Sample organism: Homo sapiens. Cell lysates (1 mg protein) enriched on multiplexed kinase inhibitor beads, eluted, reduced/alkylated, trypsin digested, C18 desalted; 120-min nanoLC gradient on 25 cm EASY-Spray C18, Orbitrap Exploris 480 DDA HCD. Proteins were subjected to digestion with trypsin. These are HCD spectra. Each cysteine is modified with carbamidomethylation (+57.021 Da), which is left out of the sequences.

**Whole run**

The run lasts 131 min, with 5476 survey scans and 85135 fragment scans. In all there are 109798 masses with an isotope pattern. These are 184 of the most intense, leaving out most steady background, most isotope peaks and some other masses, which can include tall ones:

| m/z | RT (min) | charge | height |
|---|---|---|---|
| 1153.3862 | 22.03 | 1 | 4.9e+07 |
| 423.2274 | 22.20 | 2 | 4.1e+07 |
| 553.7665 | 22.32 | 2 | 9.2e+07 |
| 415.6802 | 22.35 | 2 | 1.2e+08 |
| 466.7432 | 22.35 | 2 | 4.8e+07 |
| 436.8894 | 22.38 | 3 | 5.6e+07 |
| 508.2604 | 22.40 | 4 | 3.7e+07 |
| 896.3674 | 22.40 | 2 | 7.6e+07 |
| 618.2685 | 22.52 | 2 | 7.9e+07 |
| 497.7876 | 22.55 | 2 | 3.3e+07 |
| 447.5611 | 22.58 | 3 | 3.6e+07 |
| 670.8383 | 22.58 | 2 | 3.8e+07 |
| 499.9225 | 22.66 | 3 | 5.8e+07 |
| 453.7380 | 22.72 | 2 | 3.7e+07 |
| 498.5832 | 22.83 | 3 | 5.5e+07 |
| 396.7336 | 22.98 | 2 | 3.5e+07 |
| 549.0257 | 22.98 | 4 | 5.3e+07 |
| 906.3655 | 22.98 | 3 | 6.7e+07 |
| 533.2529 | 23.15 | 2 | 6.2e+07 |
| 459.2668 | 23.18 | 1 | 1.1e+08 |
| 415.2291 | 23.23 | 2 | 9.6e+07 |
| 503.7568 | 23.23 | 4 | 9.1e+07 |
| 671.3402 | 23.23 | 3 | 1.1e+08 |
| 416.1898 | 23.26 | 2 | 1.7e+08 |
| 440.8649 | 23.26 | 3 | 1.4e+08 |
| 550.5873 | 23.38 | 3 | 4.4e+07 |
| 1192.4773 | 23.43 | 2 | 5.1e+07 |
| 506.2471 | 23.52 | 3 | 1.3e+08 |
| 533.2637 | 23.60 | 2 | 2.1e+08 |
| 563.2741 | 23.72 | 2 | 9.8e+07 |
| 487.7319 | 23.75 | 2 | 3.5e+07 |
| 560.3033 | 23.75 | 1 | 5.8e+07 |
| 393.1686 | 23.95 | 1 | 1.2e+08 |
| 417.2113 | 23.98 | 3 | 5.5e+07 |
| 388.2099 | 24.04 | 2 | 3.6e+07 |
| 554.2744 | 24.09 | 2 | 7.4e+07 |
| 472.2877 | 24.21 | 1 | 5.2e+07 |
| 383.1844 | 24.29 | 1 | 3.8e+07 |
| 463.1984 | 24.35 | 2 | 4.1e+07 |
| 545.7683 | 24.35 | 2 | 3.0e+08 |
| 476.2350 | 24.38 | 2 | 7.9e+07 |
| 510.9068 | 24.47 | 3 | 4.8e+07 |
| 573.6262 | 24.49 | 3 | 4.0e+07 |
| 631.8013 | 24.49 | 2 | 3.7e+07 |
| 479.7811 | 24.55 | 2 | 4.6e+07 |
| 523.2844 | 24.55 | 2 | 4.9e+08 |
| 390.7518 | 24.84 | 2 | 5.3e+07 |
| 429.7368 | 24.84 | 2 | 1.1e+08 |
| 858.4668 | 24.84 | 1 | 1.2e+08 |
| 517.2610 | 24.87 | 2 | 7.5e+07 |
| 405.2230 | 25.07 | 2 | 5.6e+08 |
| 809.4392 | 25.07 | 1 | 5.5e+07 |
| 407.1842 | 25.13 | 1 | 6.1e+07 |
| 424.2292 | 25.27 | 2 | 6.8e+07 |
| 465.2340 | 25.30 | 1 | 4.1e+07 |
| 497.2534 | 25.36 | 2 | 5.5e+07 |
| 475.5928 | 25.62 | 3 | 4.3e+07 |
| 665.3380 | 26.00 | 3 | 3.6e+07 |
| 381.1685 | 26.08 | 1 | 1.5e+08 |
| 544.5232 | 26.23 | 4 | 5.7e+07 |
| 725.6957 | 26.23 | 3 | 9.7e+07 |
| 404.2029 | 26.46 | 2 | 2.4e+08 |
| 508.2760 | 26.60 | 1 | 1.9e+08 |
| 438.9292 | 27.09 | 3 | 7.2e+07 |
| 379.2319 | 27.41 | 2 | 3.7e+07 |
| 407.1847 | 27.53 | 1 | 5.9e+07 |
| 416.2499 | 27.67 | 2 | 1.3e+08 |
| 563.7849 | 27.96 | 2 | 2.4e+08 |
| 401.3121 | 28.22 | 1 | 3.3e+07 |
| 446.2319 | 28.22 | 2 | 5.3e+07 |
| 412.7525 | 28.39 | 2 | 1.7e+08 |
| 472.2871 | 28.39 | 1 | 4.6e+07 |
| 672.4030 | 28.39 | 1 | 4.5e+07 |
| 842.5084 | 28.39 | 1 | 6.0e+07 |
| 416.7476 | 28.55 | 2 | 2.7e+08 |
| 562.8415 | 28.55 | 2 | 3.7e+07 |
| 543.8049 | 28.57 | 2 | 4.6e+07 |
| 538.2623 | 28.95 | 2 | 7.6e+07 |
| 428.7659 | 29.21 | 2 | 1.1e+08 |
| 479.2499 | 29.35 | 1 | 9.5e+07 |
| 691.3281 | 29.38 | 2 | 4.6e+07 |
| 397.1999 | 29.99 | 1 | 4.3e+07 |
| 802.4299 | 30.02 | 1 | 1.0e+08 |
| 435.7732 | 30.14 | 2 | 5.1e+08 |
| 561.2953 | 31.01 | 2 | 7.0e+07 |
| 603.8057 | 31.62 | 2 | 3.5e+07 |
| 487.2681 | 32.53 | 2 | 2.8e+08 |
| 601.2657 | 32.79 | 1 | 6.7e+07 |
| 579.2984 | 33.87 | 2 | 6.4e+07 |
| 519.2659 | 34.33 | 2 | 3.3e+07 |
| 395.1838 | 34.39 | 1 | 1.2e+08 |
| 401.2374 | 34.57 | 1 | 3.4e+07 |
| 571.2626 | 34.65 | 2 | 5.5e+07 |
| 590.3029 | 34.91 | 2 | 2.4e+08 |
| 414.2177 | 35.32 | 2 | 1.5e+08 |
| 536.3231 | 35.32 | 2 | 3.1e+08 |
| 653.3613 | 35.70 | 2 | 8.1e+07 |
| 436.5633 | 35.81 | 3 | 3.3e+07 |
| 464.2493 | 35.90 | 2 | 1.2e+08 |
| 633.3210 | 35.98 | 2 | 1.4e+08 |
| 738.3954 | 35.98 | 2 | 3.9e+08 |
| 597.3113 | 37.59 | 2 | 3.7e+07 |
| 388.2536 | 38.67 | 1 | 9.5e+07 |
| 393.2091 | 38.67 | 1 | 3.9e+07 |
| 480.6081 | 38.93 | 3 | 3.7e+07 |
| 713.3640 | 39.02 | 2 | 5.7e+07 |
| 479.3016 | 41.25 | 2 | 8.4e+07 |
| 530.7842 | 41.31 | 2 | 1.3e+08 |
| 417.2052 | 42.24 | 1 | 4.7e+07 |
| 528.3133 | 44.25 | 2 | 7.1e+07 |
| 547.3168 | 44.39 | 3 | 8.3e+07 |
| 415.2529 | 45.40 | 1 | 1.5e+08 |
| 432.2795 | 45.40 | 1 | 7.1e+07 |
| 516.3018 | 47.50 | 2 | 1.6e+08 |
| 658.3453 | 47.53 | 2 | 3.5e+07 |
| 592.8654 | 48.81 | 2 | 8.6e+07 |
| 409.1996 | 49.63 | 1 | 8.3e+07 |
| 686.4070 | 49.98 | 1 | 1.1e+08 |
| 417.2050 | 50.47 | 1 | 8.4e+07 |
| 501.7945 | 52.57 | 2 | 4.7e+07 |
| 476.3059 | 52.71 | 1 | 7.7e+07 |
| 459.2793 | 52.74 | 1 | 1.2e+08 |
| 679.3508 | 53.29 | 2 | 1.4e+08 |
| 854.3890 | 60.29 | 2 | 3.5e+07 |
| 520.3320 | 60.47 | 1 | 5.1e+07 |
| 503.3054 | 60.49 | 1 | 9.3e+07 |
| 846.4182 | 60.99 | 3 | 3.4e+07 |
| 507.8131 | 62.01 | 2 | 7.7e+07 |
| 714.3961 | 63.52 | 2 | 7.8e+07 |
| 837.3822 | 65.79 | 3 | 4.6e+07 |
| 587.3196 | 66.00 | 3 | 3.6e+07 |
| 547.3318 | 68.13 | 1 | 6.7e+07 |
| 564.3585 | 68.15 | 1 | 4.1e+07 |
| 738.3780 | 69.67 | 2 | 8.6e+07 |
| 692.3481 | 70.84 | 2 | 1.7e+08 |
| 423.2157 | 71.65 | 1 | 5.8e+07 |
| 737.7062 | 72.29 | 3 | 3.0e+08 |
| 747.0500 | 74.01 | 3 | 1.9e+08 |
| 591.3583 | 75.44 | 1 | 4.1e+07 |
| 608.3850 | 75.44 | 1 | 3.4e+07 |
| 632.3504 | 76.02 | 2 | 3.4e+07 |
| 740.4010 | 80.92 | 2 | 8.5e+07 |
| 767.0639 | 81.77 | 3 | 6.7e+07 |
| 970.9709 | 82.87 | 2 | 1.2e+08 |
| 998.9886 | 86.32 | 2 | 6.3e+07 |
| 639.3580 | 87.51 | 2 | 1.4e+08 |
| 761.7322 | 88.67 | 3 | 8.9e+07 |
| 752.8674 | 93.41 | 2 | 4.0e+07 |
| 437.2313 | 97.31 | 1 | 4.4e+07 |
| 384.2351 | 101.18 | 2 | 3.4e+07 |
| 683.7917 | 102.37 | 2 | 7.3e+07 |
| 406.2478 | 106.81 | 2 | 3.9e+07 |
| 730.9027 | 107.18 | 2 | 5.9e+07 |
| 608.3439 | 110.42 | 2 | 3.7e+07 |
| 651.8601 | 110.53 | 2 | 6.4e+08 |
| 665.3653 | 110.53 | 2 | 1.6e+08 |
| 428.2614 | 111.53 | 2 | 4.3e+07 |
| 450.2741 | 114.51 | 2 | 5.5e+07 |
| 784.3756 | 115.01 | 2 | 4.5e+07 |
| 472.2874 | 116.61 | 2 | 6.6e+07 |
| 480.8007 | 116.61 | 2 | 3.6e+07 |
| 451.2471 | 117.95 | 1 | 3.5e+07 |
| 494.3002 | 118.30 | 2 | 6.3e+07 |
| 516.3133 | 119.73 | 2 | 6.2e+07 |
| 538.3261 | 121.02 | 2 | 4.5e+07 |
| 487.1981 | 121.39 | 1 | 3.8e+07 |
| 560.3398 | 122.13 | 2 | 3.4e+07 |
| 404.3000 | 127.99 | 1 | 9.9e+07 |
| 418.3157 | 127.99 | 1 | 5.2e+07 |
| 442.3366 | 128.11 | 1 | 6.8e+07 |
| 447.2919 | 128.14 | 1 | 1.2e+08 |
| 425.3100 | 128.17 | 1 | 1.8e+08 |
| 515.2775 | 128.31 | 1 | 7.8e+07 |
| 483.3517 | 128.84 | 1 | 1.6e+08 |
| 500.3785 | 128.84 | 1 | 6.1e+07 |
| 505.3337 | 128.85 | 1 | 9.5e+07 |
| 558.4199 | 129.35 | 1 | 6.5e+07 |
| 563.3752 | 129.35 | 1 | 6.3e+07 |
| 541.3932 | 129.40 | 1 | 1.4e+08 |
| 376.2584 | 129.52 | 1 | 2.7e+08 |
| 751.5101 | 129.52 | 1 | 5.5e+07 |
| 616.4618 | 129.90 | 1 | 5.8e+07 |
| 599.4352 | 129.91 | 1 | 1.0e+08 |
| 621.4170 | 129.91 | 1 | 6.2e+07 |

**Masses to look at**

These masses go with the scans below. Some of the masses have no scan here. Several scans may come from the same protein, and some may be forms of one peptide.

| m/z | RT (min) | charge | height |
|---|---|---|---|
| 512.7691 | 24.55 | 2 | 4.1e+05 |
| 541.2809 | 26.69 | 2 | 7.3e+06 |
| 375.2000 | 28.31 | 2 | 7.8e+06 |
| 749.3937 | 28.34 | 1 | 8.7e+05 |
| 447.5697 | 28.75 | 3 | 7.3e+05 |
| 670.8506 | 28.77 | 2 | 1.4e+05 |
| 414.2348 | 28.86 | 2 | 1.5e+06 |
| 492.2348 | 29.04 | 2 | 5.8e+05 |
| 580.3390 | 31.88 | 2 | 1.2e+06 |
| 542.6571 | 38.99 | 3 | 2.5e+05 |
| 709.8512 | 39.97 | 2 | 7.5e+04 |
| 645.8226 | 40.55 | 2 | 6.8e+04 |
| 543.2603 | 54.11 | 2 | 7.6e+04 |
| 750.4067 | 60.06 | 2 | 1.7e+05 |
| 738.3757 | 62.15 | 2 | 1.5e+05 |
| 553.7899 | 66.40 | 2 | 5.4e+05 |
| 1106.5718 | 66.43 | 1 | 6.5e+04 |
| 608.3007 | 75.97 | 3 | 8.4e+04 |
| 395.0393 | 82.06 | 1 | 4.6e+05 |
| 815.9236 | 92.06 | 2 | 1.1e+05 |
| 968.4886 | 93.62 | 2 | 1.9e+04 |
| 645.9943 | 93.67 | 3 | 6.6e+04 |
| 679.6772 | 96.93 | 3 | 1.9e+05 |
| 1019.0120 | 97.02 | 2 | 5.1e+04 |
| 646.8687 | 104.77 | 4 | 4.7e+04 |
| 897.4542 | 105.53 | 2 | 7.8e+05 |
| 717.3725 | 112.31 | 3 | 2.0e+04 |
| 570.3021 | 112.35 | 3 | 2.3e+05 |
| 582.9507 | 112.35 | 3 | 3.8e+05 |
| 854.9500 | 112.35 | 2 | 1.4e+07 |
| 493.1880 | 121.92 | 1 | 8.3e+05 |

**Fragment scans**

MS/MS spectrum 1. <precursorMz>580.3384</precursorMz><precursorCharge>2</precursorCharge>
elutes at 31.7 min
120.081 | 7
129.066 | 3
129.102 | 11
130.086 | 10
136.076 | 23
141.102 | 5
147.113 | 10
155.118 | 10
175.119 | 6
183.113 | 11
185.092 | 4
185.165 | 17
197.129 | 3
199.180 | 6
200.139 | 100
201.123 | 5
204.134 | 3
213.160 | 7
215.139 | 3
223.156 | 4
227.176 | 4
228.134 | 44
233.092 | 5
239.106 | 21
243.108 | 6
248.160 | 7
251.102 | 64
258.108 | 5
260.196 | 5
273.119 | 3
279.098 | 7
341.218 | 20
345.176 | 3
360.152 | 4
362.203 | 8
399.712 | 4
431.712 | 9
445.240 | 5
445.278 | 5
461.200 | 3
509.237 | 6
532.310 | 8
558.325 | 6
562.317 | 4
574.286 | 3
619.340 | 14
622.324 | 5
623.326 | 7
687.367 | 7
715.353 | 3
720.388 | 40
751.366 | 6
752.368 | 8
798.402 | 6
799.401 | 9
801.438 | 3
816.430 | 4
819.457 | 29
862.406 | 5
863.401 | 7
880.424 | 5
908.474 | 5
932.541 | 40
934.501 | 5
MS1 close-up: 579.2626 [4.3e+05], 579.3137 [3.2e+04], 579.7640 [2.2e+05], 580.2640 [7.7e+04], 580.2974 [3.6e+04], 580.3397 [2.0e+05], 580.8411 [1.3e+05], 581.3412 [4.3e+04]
Identified fragments: 129.102 y1-H2O, 130.086 y1-NH3, 147.113 y1, 183.113 internal VT-H2O, 185.165 internal LV-CO, 199.180 internal IL-CO, 200.139 a2, 201.123 internal VT, 213.160 internal LV, 227.176 internal IL, 228.134 b2, 260.196 y2, 273.119 internal SGQ, 341.218 b3, 360.152 internal SSGQ, 445.278 y4, 532.310 y5, 619.340 y6, 720.388 y7, 801.438 y8-H2O, 819.457 y8, 932.541 y9
Assignment: NILVTSSGQIK [confident]
Protein: Cyclin-dependent kinase 6 (CDK6, Q00534)

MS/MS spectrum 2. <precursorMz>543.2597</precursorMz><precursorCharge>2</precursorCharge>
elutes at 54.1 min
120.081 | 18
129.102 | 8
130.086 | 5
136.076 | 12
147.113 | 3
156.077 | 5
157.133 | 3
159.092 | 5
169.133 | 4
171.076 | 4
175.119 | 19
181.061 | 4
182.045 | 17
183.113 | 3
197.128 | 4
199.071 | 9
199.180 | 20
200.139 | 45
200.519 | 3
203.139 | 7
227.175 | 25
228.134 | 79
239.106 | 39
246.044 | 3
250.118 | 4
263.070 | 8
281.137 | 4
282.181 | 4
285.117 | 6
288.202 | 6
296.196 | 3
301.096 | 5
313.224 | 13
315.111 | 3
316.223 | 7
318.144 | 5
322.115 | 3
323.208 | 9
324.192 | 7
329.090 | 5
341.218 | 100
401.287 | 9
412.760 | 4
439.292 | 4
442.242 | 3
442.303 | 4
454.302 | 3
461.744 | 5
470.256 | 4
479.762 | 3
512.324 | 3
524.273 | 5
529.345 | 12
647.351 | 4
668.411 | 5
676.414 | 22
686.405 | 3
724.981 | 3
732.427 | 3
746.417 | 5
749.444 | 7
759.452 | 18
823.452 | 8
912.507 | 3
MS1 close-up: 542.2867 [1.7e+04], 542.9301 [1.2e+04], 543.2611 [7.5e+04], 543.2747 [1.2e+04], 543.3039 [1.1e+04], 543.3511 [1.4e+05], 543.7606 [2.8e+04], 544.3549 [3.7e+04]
Identified fragments: 120.081 imm(F), 175.119 y1, 199.071 b2-CH4SO, 263.070 b2, 288.202 y2, 401.287 y3, 512.324 y4-NH3, 529.345 y4, 676.414 y5, 759.452 y6-CH4SO, 823.452 y6
Assignment: DM(+15.99)M(+15.99)FQLLR [confident]
Protein: Cyclin-dependent kinase 6 (CDK6, Q00534)

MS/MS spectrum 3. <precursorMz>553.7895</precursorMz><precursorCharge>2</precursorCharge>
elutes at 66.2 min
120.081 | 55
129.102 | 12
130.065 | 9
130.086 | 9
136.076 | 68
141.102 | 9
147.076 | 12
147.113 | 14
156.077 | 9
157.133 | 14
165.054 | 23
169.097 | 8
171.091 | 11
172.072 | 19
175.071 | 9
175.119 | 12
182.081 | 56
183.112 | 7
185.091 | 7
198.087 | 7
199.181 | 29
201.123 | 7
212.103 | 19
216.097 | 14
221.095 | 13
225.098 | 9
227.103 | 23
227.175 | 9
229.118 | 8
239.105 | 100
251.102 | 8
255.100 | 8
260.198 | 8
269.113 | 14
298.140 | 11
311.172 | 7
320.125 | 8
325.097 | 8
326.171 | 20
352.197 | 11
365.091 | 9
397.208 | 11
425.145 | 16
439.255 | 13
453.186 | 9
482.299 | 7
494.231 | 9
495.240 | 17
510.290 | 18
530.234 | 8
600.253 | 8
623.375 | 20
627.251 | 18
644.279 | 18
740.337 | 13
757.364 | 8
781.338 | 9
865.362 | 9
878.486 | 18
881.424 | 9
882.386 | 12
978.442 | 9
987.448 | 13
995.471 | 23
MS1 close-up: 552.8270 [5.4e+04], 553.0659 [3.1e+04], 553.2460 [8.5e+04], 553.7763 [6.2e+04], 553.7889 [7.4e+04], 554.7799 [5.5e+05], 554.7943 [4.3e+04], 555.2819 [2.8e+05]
Identified fragments: 136.076 imm(Y), 141.102 a2, 169.097 b2, 182.081 y1, 251.102 y2-H2O, 269.113 y2, 298.140 b3, 326.171 internal PEV, 397.208 b4, 439.255 internal PEVL, 482.299 a5, 510.290 b5, 623.375 b6
Assignment: APEVLLQSSY [confident]
Protein: Cyclin-dependent kinase 6 (CDK6, Q00534)

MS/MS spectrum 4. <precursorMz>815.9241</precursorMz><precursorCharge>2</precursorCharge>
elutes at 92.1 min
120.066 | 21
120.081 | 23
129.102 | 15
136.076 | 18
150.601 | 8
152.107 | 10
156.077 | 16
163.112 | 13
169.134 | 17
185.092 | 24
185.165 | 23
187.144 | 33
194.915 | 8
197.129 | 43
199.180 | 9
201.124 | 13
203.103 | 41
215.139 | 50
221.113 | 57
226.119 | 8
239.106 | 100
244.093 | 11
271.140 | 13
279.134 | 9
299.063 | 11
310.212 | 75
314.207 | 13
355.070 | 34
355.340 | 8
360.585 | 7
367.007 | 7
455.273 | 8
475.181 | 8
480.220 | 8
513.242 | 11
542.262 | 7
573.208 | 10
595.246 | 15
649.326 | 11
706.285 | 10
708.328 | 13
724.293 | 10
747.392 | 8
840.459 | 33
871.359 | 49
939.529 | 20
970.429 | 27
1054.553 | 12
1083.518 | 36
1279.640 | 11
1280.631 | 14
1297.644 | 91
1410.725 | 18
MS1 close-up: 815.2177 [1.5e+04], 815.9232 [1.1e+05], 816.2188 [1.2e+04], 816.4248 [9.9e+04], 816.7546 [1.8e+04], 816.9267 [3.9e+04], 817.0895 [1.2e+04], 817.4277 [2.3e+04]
Identified fragments: 120.066 y1, 120.081 imm(F), 187.144 a2, 197.129 b2-H2O, 203.103 y2-H2O, 215.139 b2, 221.113 y2, 244.093 internal DQ, 310.212 b3-H2O, 314.207 internal TLV, 480.220 internal HVDQ, 513.242 internal VFEH, 649.326 b11^2, 747.392 b13-H2O^2, 840.459 b7, 939.529 b8, 1054.553 b9, 1279.640 b11-H2O, 1297.644 b11, 1410.725 b12
Assignment: LTLVFEHVDQDLTT [probable]
Protein: Cyclin-dependent kinase 6 (CDK6, Q00534)

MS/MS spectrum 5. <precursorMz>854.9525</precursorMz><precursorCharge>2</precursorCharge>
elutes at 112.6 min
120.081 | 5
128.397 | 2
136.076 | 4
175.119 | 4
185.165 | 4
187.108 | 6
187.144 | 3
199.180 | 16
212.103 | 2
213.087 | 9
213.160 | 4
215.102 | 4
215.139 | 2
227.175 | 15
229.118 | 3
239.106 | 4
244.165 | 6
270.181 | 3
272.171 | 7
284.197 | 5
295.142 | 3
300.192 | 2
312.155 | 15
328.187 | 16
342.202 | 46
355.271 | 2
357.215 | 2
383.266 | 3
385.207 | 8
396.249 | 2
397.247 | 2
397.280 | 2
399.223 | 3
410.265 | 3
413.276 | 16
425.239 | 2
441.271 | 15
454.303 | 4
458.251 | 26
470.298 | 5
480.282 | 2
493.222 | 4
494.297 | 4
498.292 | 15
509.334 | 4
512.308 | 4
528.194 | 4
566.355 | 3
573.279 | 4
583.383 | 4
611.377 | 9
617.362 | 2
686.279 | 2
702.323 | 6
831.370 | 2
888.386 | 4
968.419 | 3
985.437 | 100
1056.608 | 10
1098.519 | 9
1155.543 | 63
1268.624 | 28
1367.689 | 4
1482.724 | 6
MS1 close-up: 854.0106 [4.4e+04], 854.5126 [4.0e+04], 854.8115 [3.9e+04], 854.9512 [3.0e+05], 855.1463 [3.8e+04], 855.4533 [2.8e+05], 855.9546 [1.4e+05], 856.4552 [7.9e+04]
Identified fragments: 175.119 y1, 185.165 internal VI-CO, 187.108 internal DV-CO, 199.180 a2, 213.160 internal VI, 215.102 internal DV, 227.175 b2, 229.118 internal LD, 270.181 internal VIG, 272.171 y2, 284.197 internal IGL, 328.187 internal LDV, 342.202 b3, 383.266 internal VIGL, 385.207 internal DVIG, 413.276 a4, 441.271 b4, 458.251 y3, 493.222 y8^2, 528.194 internal PGEED, 573.279 y4, 583.383 a6, 611.377 b6, 702.323 y5, 831.370 y6, 888.386 y7, 968.419 y8-NH3, 985.437 y8, 1098.519 y9, 1155.543 y10, 1268.624 y11, 1367.689 y12, 1482.724 y13
Assignment: ILDVIGLPGEEDWPR [confident]
Protein: Cyclin-dependent kinase 6 (CDK6, Q00534)

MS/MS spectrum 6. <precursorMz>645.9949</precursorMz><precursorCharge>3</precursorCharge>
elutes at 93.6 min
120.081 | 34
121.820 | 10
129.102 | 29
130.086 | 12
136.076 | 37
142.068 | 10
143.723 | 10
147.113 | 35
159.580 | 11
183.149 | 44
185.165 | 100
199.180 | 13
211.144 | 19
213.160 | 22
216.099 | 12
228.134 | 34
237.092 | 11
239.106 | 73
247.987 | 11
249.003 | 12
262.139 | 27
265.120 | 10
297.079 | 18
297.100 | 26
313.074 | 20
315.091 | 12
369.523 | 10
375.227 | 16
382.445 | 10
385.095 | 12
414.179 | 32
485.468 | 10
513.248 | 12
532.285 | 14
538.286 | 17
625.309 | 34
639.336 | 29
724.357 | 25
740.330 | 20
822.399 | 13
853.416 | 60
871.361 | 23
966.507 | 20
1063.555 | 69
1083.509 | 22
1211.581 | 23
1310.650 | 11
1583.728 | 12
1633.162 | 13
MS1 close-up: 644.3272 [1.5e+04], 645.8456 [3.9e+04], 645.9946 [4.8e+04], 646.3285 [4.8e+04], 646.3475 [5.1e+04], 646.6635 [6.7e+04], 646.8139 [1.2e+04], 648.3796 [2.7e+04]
Identified fragments: 120.081 imm(F), 129.102 y1-H2O, 130.086 y1-NH3, 136.076 imm(Y), 147.113 y1, 185.165 a2, 213.160 b2, 262.139 y2, 265.120 internal TY, 375.227 y3, 414.179 internal FEH, 513.248 internal VFEH, 538.286 y4, 639.336 y5, 724.357 y12^2, 853.416 y14-H2O^2, 1083.509 b9, 1211.581 y10, 1310.650 y11
Assignment: LVFEHVDQDLTTYLDK [confident]
Protein: Cyclin-dependent kinase 6 (CDK6, Q00534)

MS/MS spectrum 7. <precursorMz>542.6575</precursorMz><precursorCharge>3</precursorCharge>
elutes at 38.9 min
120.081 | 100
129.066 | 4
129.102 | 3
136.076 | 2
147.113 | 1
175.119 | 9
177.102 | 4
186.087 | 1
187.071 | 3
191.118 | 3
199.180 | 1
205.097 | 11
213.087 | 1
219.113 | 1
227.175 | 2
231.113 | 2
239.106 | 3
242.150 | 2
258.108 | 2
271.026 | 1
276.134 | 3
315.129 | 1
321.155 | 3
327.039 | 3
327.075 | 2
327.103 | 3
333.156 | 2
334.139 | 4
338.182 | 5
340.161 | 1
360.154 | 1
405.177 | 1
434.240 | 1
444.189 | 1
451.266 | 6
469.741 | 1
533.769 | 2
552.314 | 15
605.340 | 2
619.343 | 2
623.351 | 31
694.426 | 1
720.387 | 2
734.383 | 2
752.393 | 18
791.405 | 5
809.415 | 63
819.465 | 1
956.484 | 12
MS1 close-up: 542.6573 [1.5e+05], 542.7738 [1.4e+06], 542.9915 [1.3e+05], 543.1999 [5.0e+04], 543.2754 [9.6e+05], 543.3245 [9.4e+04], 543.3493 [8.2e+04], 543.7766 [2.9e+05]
Against scan 1, the neutral mass is about 466.29 Da heavier. The peaks in common include that scan's y1, y6, y7 and y8. Shifted by that mass: scan 1's b2 to 694.426 (b6 here).
Identified fragments: 129.102 y1-H2O, 147.113 y1, 619.343 y6, 694.426 b6, 720.387 y7, 819.465 y8
Assignment: LKPQNILVTSSGQIK [probable]
Protein: Cyclin-dependent kinase 6 (CDK6, Q00534)

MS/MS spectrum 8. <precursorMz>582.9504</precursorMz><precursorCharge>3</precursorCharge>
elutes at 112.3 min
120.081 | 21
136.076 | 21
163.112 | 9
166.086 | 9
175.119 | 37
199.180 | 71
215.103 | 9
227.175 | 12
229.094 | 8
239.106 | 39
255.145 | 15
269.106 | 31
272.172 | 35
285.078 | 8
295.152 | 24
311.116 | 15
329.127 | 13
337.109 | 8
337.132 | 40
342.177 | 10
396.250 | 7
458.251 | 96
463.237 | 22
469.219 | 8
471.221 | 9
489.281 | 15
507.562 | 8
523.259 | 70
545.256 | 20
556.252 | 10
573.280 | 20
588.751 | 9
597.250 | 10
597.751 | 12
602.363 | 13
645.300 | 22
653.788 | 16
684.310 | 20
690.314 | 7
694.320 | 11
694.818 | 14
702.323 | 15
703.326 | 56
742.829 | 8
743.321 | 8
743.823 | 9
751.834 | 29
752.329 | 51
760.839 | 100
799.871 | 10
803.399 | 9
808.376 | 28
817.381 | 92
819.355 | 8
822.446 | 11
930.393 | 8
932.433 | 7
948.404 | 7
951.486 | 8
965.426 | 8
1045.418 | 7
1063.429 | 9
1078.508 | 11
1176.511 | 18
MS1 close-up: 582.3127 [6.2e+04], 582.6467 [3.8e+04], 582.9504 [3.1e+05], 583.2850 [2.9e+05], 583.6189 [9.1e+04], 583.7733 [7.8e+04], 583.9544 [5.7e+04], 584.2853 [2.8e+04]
Compared with scan 5, this peptide measures about 37.94 Da heavier. The peaks in common include that scan's b2, y1, y2, y3, y4 and y5.
Identified fragments: 175.119 y1, 199.180 a2, 215.103 internal DV, 227.175 b2, 255.145 y2-NH3, 272.172 y2, 458.251 y3, 469.219 y12^3, 507.562 y13^3, 545.256 y14^3, 556.252 y4-NH3, 573.280 y4, 597.250 y10^2, 597.751 y10^2 iso1, 653.788 y11^2, 684.310 y5-H2O, 694.320 y12-H2O^2, 694.818 y12-NH3^2, 702.323 y5, 703.326 y12^2, 751.834 y13-H2O^2, 752.329 y13-NH3^2, 760.839 y13^2, 808.376 y14-H2O^2, 817.381 y14^2
Assignment: ILDVIGLPGEEDWPR + a calcium ion in place of two protons (+37.947 Da) (site open) [probable]
Protein: Cyclin-dependent kinase 6 (CDK6, Q00534)

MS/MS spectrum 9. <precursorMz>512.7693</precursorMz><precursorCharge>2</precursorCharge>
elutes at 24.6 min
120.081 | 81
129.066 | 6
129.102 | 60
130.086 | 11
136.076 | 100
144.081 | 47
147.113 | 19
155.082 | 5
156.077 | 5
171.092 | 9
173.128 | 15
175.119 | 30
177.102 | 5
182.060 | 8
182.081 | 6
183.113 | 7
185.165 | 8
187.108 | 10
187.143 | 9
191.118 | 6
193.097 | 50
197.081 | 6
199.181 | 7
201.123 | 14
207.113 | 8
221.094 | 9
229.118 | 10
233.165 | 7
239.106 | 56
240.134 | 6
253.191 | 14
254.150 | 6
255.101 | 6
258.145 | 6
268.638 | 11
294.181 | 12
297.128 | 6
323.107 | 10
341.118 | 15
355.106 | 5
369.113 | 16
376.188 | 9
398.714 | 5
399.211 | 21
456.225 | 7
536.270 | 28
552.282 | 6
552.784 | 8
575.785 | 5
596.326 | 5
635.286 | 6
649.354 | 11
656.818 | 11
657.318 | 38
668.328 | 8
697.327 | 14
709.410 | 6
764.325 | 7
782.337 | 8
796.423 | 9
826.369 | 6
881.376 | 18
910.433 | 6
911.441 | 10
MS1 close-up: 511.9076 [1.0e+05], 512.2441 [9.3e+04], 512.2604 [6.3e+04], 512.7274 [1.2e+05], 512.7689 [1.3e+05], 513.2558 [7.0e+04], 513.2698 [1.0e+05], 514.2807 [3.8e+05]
Identified fragments: 120.081 imm(F), 175.119 y1, 201.123 a2, 229.118 b2, 268.638 y4^2, 376.188 b3, 398.714 y6^2, 399.211 y3, 456.225 y7^2, 536.270 y4, 649.354 y5, 796.423 y6, 911.441 y7
Assignment: LDFLHSHR [confident]
Protein: Cyclin-dependent kinase 6 (CDK6, Q00534)

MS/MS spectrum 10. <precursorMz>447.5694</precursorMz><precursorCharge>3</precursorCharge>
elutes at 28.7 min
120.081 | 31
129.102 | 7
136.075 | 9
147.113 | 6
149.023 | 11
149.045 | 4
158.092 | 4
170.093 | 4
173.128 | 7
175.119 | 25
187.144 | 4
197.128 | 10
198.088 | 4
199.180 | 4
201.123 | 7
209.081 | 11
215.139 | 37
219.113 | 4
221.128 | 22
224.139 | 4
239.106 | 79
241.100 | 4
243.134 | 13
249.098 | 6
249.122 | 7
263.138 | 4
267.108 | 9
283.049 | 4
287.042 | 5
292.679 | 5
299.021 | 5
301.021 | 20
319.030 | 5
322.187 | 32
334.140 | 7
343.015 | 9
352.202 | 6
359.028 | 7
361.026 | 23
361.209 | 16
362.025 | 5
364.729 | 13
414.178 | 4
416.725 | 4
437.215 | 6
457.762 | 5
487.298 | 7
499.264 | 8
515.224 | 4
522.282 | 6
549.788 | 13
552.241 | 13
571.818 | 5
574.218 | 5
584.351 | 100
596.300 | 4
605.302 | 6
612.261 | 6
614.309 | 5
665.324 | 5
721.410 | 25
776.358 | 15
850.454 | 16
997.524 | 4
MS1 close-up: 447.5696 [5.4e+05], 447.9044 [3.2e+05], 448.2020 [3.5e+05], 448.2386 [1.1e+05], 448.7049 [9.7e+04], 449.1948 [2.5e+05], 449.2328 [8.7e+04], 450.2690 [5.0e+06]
Identified fragments: 120.081 imm(F), 158.092 y1-NH3, 175.119 y1, 215.139 a2, 221.128 internal TF-CO, 243.134 b2, 249.098 internal EH-H2O, 249.122 internal TF, 267.108 internal EH, 292.679 y5^2, 361.209 y6^2, 414.178 internal FEH, 416.725 y7-H2O^2, 487.298 y4, 499.264 y8^2, 515.224 internal TFEH, 549.788 y9^2, 584.351 y5, 605.302 y10-H2O^2, 614.309 y10^2, 721.410 y6, 850.454 y7, 997.524 y8
Assignment: LETFEHPNVVR [confident]
Protein: Cyclin-dependent kinase 6 (CDK6, Q00534)

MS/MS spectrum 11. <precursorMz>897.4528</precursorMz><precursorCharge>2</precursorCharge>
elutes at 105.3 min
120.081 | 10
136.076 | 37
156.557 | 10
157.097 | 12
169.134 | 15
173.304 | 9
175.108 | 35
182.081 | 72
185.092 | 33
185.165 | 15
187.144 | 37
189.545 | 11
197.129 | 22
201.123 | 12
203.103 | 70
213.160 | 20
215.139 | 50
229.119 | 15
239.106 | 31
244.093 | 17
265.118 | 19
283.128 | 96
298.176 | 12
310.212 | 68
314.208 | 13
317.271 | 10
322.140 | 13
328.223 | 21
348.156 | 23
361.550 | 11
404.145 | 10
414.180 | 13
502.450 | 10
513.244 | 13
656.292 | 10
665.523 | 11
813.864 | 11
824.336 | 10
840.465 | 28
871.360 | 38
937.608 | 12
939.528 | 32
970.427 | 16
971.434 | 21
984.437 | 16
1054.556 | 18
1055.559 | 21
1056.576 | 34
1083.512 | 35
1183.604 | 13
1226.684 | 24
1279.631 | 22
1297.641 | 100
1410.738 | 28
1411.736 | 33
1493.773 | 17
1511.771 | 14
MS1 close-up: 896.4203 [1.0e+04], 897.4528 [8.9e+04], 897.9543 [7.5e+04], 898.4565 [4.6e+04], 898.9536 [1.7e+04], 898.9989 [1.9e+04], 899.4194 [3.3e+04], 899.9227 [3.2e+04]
Relative to scan 4, the neutral mass is about 163.06 Da heavier. Shared peaks include scan 4's b2, b7, b8, b9, b11 and b12. Moved by the same mass: that scan's y1 to 283.128 (y2 here).
Identified fragments: 120.081 imm(F), 136.076 imm(Y), 175.108 internal TT-CO, 182.081 y1, 185.092 internal TT-H2O, 185.165 internal LV-CO, 187.144 a2, 197.129 b2-H2O, 201.123 internal DL-CO, 203.103 internal TT, 213.160 internal LV, 215.139 b2, 229.119 internal DL, 244.093 internal DQ, 265.118 y2-H2O, 283.128 y2, 310.212 b3-H2O, 314.208 internal TLV, 328.223 b3, 414.180 internal FEH, 513.244 internal VFEH, 840.465 b7, 939.528 b8, 1054.556 b9, 1055.559 b9 iso1, 1279.631 b11-H2O, 1297.641 b11, 1410.738 b12, 1411.736 b12 iso1, 1493.773 b13-H2O, 1511.771 b13
Assignment: LTLVFEHVDQDLTTY [confident]
Protein: Cyclin-dependent kinase 6 (CDK6, Q00534)

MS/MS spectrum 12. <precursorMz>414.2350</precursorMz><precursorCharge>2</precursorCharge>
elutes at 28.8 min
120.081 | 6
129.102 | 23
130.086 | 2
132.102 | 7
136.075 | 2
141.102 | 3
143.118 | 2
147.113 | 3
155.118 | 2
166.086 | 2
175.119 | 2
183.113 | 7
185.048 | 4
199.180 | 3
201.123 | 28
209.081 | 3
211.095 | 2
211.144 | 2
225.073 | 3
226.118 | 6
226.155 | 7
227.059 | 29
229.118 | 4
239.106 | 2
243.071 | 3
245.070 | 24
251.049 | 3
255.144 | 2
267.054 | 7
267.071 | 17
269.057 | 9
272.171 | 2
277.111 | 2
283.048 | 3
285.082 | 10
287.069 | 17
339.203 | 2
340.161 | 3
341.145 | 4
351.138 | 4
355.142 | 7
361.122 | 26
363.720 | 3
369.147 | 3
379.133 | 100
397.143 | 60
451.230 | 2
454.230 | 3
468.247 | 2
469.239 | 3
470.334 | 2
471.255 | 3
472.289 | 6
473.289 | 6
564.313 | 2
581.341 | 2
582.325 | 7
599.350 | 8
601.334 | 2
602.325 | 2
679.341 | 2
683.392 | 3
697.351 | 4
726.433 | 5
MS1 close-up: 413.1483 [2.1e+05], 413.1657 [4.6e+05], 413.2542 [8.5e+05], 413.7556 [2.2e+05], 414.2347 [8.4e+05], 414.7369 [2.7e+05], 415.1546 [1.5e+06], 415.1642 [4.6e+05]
Identified fragments: 132.102 y1, 201.123 a2, 229.118 b2, 339.203 b3-H2O, 454.230 y4-NH3, 471.255 y4, 564.313 b5-H2O, 582.325 b5, 599.350 y5, 679.341 b6-NH3
Assignment: DLKPQNL [unlikely]; else DLKPQNI [unlikely]; else DIKPQNL [unlikely]
Protein: Cyclin-dependent kinase 6 (CDK6, Q00534) (or a close relative), if the peptide is right

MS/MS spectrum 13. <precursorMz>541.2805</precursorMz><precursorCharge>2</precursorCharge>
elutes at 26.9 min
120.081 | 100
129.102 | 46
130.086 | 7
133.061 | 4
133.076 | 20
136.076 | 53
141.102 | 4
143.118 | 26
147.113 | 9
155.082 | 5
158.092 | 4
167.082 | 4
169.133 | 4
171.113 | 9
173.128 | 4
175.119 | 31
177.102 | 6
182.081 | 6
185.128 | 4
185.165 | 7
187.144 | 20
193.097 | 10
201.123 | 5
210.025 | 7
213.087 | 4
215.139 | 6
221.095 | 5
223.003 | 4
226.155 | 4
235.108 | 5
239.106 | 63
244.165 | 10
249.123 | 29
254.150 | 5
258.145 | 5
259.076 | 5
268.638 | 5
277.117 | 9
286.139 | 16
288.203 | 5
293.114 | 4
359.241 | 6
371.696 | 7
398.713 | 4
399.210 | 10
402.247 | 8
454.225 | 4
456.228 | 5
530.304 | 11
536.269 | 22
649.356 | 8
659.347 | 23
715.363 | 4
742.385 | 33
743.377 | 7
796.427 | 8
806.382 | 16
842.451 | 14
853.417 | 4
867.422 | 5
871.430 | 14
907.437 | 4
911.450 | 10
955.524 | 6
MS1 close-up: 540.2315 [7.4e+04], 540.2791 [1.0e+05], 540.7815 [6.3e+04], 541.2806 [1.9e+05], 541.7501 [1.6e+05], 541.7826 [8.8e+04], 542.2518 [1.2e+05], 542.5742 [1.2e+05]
Against scan 9, the neutral mass is about 57.02 Da heavier. Recurring here: that scan's y3, y4, y4^2, y5, y6, y6^2, y7 and y7^2. Shifted by that mass: scan 9's b2 to 286.139 (b3 here).
Identified fragments: 120.081 imm(F), 143.118 a2, 158.092 y1-NH3, 171.113 b2, 175.119 y1, 258.145 a3, 268.638 y4^2, 286.139 b3, 398.713 y6^2, 399.210 y3, 454.225 b8^2, 456.228 y7^2, 536.269 y4, 649.356 y5, 796.427 y6, 907.437 b8, 911.450 y7
Assignment: GLDFLHSHR [confident]
Protein: Cyclin-dependent kinase 6 (CDK6, Q00534)

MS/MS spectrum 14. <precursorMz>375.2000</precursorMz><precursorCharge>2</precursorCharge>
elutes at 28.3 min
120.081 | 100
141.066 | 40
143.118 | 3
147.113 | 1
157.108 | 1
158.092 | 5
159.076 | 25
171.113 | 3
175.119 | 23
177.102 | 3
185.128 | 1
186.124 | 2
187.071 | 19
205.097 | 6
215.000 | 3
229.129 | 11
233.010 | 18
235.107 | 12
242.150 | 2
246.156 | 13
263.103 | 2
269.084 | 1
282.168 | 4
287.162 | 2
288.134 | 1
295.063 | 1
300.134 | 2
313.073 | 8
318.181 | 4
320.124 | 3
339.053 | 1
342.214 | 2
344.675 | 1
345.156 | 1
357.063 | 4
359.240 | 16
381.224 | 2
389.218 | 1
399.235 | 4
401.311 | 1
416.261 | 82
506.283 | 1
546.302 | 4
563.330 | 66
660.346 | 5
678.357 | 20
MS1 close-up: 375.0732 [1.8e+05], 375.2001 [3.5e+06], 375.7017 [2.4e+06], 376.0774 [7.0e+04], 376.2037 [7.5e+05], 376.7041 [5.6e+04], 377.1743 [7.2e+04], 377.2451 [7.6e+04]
Identified fragments: 120.081 imm(F), 143.118 internal GL-CO, 157.108 y1-H2O, 158.092 y1-NH3, 159.076 a2, 171.113 internal GL, 175.119 y1, 177.102 internal FG-CO, 185.128 internal LA, 187.071 b2, 205.097 internal FG, 229.129 y2-NH3, 235.107 internal DF-CO, 242.150 internal GLA, 246.156 y2, 263.103 internal DF, 282.168 y5^2, 318.181 internal FGL, 320.124 internal DFG, 342.214 y3-NH3, 359.240 y3, 389.218 internal FGLA, 399.235 y4-NH3, 416.261 y4, 546.302 y5-NH3, 563.330 y5, 660.346 y6-H2O, 678.357 y6
Assignment: ADFGLAR [confident]
Protein: Cyclin-dependent kinase 6 (CDK6, Q00534) (or a close relative)

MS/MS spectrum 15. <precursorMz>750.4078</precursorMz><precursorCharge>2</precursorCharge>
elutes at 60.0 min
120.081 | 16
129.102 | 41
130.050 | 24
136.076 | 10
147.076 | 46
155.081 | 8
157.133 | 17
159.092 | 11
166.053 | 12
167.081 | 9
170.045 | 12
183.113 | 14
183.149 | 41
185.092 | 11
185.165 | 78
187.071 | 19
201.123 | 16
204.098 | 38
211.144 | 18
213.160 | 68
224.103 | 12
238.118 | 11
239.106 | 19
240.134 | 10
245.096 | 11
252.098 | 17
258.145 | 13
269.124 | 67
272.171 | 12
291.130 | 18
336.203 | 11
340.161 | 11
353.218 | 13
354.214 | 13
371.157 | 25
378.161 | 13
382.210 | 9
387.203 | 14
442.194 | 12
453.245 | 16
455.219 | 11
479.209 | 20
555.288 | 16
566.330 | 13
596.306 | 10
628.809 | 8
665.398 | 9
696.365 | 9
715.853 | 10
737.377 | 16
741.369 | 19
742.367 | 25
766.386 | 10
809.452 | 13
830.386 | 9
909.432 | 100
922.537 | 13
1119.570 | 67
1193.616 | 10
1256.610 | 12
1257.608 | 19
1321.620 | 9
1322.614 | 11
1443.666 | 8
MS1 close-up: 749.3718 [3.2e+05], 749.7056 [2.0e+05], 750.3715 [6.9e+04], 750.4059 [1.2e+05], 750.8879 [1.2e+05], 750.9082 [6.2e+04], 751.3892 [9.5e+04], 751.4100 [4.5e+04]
Identified fragments: 130.050 y1-NH3, 147.076 y1, 187.071 y2-NH3, 201.123 a2, 204.098 y2, 291.130 y3, 378.161 y4, 479.209 y5, 696.365 b6, 809.452 b7, 922.537 b8
Assignment: DLKPQNILVTSSGQ [confident]
Protein: Cyclin-dependent kinase 6 (CDK6, Q00534)

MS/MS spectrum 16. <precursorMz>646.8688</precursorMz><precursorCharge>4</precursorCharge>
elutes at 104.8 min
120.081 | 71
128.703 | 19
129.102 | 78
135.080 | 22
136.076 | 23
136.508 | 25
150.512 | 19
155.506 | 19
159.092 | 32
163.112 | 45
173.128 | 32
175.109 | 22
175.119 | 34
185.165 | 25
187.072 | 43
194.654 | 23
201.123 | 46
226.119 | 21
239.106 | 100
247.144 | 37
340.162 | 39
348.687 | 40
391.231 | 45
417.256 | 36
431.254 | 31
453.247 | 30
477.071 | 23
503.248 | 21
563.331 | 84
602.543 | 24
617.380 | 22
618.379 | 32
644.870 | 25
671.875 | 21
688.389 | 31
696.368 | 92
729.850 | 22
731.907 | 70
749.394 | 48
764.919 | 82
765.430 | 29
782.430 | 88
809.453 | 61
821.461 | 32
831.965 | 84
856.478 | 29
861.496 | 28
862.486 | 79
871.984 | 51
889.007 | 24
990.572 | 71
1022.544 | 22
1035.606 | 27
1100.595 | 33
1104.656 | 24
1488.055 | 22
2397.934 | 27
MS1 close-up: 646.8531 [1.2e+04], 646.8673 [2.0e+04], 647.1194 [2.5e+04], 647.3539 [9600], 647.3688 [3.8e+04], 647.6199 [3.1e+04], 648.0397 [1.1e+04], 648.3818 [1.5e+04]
Identified fragments: 120.081 imm(F), 175.119 y1, 187.072 internal AD, 201.123 a2, 226.119 internal PQ, 340.162 internal PQN, 348.687 b6^2, 453.247 internal PQNI, 563.331 y5, 644.870 y12^2, 688.389 y13^2, 696.368 b6, 731.907 y14^2, 749.394 y7, 782.430 y15^2, 809.453 b7, 831.965 y16^2, 862.486 y8, 990.572 y9
Assignment: DLKPQNILVTSSGQIKLADFGLAR [confident]
Protein: Cyclin-dependent kinase 6 (CDK6, Q00534)

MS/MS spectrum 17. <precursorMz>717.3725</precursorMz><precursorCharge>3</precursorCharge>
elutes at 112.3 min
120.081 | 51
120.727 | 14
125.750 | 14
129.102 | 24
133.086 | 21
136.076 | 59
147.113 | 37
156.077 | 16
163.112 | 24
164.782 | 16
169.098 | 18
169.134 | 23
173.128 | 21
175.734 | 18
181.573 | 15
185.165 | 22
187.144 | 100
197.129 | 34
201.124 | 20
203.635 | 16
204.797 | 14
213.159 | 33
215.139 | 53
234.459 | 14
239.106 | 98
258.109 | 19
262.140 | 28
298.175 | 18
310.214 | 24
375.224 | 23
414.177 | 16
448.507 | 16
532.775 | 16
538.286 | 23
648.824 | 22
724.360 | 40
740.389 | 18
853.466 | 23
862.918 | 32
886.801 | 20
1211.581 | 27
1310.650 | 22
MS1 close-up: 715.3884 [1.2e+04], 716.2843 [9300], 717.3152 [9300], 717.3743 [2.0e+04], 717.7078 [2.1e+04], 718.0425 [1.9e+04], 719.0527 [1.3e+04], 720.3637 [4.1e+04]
Relative to scan 6, this peptide measures about 214.13 Da heavier. The peaks in common include that scan's y1, y2, y3, y4, y10, y11 and y12^2. Shifted by that mass: that scan's y5 to 853.466 (y7 here).
Identified fragments: 120.081 imm(F), 129.102 y1-H2O, 136.076 imm(Y), 147.113 y1, 185.165 internal LV-CO, 187.144 a2, 197.129 b2-H2O, 213.159 internal LV, 215.139 b2, 262.140 y2, 310.214 b3-H2O, 375.224 y3, 414.177 internal FEH, 538.286 y4, 724.360 y12^2, 740.389 y6, 853.466 y7, 1211.581 y10, 1310.650 y11
Assignment: LTLVFEHVDQDLTTYLDK [confident]
Protein: Cyclin-dependent kinase 6 (CDK6, Q00534)

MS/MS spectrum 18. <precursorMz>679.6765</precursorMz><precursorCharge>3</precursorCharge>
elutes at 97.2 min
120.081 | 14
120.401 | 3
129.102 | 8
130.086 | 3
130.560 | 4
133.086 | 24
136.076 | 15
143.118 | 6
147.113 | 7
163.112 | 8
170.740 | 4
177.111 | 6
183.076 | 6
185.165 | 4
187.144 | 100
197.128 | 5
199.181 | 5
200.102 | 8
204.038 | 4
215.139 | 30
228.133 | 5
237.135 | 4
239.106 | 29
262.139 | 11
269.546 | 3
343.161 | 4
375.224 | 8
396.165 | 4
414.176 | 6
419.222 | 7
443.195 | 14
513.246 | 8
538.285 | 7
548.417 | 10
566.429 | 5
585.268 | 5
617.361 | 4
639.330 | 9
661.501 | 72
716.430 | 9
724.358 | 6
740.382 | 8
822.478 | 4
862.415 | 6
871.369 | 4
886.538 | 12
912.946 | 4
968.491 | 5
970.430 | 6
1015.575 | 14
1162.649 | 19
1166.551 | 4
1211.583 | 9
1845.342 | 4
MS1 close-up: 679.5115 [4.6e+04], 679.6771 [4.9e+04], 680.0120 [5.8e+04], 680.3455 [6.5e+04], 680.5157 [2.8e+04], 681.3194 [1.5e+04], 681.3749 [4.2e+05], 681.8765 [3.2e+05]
Against scan 6, this peptide measures about 101.04 Da heavier. Shared peaks include that scan's y1, y2, y3, y4, y5, y10 and y12^2.
Identified fragments: 120.081 imm(F), 129.102 y1-H2O, 130.086 y1-NH3, 136.076 imm(Y), 147.113 y1, 187.144 a2, 197.128 b2-H2O, 215.139 b2, 237.135 internal HV, 262.139 y2, 343.161 internal VDQ, 375.224 y3, 396.165 internal FEH-H2O, 414.176 internal FEH, 513.246 internal VFEH, 538.285 y4, 639.330 y5, 724.358 y12^2, 740.382 y6, 862.415 y14^2, 968.491 y8, 1166.551 b10-H2O, 1211.583 y10
Assignment: TLVFEHVDQDLTTYLDK [confident]
Protein: Cyclin-dependent kinase 6 (CDK6, Q00534)

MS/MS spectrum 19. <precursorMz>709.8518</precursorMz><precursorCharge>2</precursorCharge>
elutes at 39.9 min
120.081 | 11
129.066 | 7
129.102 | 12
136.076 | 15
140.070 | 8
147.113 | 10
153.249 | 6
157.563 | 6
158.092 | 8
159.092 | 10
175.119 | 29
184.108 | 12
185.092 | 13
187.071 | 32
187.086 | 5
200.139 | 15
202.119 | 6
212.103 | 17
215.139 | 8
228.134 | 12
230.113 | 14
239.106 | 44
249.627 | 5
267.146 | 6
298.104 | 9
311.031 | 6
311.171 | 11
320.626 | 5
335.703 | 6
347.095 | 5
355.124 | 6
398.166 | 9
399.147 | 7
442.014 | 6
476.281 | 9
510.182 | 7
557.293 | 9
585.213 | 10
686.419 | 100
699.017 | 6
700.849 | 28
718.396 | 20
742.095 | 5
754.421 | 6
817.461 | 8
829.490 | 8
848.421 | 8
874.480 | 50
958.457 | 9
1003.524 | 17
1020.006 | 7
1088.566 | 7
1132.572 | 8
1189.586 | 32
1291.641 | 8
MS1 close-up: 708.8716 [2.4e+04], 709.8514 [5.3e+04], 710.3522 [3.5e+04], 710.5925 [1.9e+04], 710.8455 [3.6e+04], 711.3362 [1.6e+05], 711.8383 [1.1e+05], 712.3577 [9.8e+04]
Identified fragments: 158.092 y1-NH3, 175.119 y1, 187.071 internal GE, 202.119 a2, 212.103 b2-H2O, 215.139 internal TI, 230.113 b2, 398.166 b4-H2O, 399.147 b4-NH3, 476.281 y4, 585.213 b6-NH3, 686.419 y6, 700.849 prec-H2O^2, 817.461 y7, 874.480 y8, 1003.524 y9, 1132.572 y10, 1189.586 y11
Assignment: QTGEEGMPLSTIR [confident]
Protein: Cyclin-dependent kinase 6 (CDK6, Q00534)

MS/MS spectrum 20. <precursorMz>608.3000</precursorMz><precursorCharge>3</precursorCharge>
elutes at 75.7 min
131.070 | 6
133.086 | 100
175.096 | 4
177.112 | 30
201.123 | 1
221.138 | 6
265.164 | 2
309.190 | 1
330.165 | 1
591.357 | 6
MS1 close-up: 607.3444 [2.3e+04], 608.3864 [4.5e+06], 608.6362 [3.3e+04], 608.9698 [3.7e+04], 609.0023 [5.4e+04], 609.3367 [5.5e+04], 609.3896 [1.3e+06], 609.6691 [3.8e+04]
Identified fragments: none
Assignment: VFEHVDQDLTTYLDK [unlikely]
Protein: Cyclin-dependent kinase 6 (CDK6, Q00534), if the peptide is right

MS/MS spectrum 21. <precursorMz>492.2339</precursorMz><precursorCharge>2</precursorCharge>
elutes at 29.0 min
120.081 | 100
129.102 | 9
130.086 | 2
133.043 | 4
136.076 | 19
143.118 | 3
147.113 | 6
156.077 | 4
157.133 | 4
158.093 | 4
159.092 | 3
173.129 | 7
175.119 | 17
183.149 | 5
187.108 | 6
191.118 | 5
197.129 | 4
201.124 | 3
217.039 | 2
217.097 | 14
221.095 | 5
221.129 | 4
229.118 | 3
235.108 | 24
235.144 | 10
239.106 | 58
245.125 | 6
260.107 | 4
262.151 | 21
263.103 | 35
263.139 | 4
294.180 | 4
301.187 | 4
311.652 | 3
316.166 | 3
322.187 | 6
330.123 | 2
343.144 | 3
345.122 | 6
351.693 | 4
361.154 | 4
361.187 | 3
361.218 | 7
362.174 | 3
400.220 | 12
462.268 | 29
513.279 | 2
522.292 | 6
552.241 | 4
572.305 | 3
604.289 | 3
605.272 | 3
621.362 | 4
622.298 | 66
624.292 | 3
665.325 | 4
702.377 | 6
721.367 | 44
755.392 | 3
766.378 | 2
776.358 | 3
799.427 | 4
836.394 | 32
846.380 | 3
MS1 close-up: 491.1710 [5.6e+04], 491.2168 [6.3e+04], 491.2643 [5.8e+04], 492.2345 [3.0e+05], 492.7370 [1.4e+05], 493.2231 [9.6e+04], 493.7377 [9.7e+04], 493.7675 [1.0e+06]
Identified fragments: 120.081 imm(F), 133.043 imm(C(cam)), 158.093 y1-NH3, 173.129 internal TV-CO, 175.119 y1, 187.108 internal VS, 201.124 internal TV, 235.108 a2, 245.125 y2-NH3, 260.107 internal VC, 262.151 y2, 263.103 b2, 311.652 y5^2, 343.144 internal VCT-H2O, 361.154 internal VCT, 361.187 y6^2, 361.218 y3, 362.174 b3, 462.268 y4, 604.289 y5-H2O, 605.272 y5-NH3, 622.298 y5, 721.367 y6, 836.394 y7
Assignment: FDVCTVSR [confident]
Protein: Cyclin-dependent kinase 6 (CDK6, Q00534)

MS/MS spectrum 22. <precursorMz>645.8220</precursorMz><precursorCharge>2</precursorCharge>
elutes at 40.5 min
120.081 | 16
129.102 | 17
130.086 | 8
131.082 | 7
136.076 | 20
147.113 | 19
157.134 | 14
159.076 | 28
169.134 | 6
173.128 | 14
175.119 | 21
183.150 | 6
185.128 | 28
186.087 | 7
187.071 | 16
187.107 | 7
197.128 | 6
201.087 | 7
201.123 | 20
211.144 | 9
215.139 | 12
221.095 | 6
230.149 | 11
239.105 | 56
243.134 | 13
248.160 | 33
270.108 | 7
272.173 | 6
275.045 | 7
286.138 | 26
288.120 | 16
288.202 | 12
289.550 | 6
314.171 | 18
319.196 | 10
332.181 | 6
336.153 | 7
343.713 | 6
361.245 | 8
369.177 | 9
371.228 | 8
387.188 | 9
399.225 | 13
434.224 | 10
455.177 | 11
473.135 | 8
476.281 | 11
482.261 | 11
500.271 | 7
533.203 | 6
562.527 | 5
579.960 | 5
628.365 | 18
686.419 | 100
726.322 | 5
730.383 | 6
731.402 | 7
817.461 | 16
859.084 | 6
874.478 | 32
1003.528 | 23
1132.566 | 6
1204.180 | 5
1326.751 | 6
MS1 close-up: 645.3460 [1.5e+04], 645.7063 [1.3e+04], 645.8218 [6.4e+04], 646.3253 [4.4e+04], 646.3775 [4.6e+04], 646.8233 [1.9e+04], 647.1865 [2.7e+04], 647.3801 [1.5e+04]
Against scan 19, this peptide measures about 128.06 Da lighter. The peaks in common include scan 19's y1, y4, y6, y7, y8, y9 and y10.
Identified fragments: 131.082 a2, 159.076 b2, 175.119 y1, 270.108 b3-H2O, 288.120 b3, 288.202 y2, 343.713 y6^2, 399.225 internal PLST, 476.281 y4, 686.419 y6, 817.461 y7, 874.478 y8, 1003.528 y9, 1132.566 y10
Assignment: TGEEGMPLSTIR [confident]
Protein: Cyclin-dependent kinase 6 (CDK6, Q00534)

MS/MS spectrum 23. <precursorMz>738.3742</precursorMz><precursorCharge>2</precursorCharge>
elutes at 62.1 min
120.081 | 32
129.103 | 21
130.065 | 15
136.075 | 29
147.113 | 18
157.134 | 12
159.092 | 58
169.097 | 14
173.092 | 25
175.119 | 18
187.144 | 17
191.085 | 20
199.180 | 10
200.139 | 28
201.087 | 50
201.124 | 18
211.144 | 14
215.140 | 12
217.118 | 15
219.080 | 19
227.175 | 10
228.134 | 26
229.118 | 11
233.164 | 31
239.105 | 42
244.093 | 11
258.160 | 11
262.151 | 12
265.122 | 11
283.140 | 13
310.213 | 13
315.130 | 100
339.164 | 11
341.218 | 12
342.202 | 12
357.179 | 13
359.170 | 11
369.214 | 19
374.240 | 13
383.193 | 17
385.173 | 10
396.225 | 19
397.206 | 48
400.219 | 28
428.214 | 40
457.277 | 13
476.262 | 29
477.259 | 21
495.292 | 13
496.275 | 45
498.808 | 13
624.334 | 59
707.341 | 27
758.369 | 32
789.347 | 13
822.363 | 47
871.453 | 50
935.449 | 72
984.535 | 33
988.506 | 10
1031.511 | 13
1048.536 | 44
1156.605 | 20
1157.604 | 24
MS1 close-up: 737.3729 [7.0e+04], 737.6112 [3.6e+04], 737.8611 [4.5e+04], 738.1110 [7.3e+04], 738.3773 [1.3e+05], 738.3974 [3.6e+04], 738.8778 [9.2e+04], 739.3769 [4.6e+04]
Identified fragments: 129.103 y1-H2O, 147.113 y1, 173.092 a2, 201.087 b2, 315.130 b3, 339.164 internal ENL-H2O, 341.218 internal NLL, 342.202 internal LLD, 357.179 internal ENL, 374.240 y3, 400.219 a4, 428.214 b4, 457.277 y4-CH4SO, 707.341 y6, 758.369 y7-CH4SO, 822.363 y7, 871.453 y8-CH4SO, 935.449 y8, 984.535 y9-CH4SO, 1031.511 y9-NH3, 1048.536 y9
Assignment: AENLLLDADM(+15.99)NIK [confident]
Protein: Serine/threonine-protein kinase MARK2 (MARK2, Q7KZI7) (or a close relative)

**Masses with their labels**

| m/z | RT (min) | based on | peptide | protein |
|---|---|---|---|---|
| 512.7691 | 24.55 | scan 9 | LDFLHSHR | CDK6 |
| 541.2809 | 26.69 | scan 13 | GLDFLHSHR | CDK6 |
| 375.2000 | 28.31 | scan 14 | ADFGLAR | CDK6 (or a close relative) |
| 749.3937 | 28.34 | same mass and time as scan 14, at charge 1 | ADFGLAR | CDK6 (or a close relative) |
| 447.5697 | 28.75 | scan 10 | LETFEHPNVVR | CDK6 |
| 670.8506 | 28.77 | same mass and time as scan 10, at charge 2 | LETFEHPNVVR | CDK6 |
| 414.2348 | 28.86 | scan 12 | DLKPQNL (only a guess) | CDK6 (or a close relative), if the peptide is right |
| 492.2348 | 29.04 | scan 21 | FDVCTVSR | CDK6 |
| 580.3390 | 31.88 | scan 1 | NILVTSSGQIK | CDK6 |
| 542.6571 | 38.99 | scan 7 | LKPQNILVTSSGQIK | CDK6 |
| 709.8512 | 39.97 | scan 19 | QTGEEGMPLSTIR | CDK6 |
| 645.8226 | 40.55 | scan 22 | TGEEGMPLSTIR | CDK6 |
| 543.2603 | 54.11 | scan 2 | DM(+15.99)M(+15.99)FQLLR | CDK6 |
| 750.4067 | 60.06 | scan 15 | DLKPQNILVTSSGQ | CDK6 |
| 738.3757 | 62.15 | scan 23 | AENLLLDADM(+15.99)NIK | MARK2 (or a close relative) |
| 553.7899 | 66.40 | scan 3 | APEVLLQSSY | CDK6 |
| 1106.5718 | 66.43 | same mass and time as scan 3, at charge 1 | APEVLLQSSY | CDK6 |
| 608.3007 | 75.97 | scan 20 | VFEHVDQDLTTYLDK (only a guess) | CDK6, if the peptide is right |
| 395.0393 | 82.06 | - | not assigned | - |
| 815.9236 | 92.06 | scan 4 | LTLVFEHVDQDLTT | CDK6 |
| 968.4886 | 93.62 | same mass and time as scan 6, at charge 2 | LVFEHVDQDLTTYLDK | CDK6 |
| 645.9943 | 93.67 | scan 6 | LVFEHVDQDLTTYLDK | CDK6 |
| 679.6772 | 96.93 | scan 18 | TLVFEHVDQDLTTYLDK | CDK6 |
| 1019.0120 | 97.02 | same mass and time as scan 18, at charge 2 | TLVFEHVDQDLTTYLDK | CDK6 |
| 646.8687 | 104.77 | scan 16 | DLKPQNILVTSSGQIKLADFGLAR | CDK6 |
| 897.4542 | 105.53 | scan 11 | LTLVFEHVDQDLTTY | CDK6 |
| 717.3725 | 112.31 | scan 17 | LTLVFEHVDQDLTTYLDK | CDK6 |
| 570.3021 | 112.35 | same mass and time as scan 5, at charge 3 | ILDVIGLPGEEDWPR | CDK6 |
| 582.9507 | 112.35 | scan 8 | ILDVIGLPGEEDWPR plus a calcium ion in place of two protons (+37.947 Da), site not determined | CDK6 |
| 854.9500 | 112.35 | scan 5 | ILDVIGLPGEEDWPR | CDK6 |
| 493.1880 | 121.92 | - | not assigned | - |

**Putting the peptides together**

- Scans 1, 2, 3, 4, 5, 6, 7, 8, 9, 10, 11, 13, 14, 15, 16, 17, 18, 19, 21 and 22: 19 peptides of Cyclin-dependent kinase 6 (CDK6, Q00534). These scans cover residues 48-60, 68-78, 80-87, 94-111, 124-140, 145-168, 187-196 and 231-245 of its 326 residues. 1 of the peptides could also come from a close relative. Scans 12 and 20 may belong here too.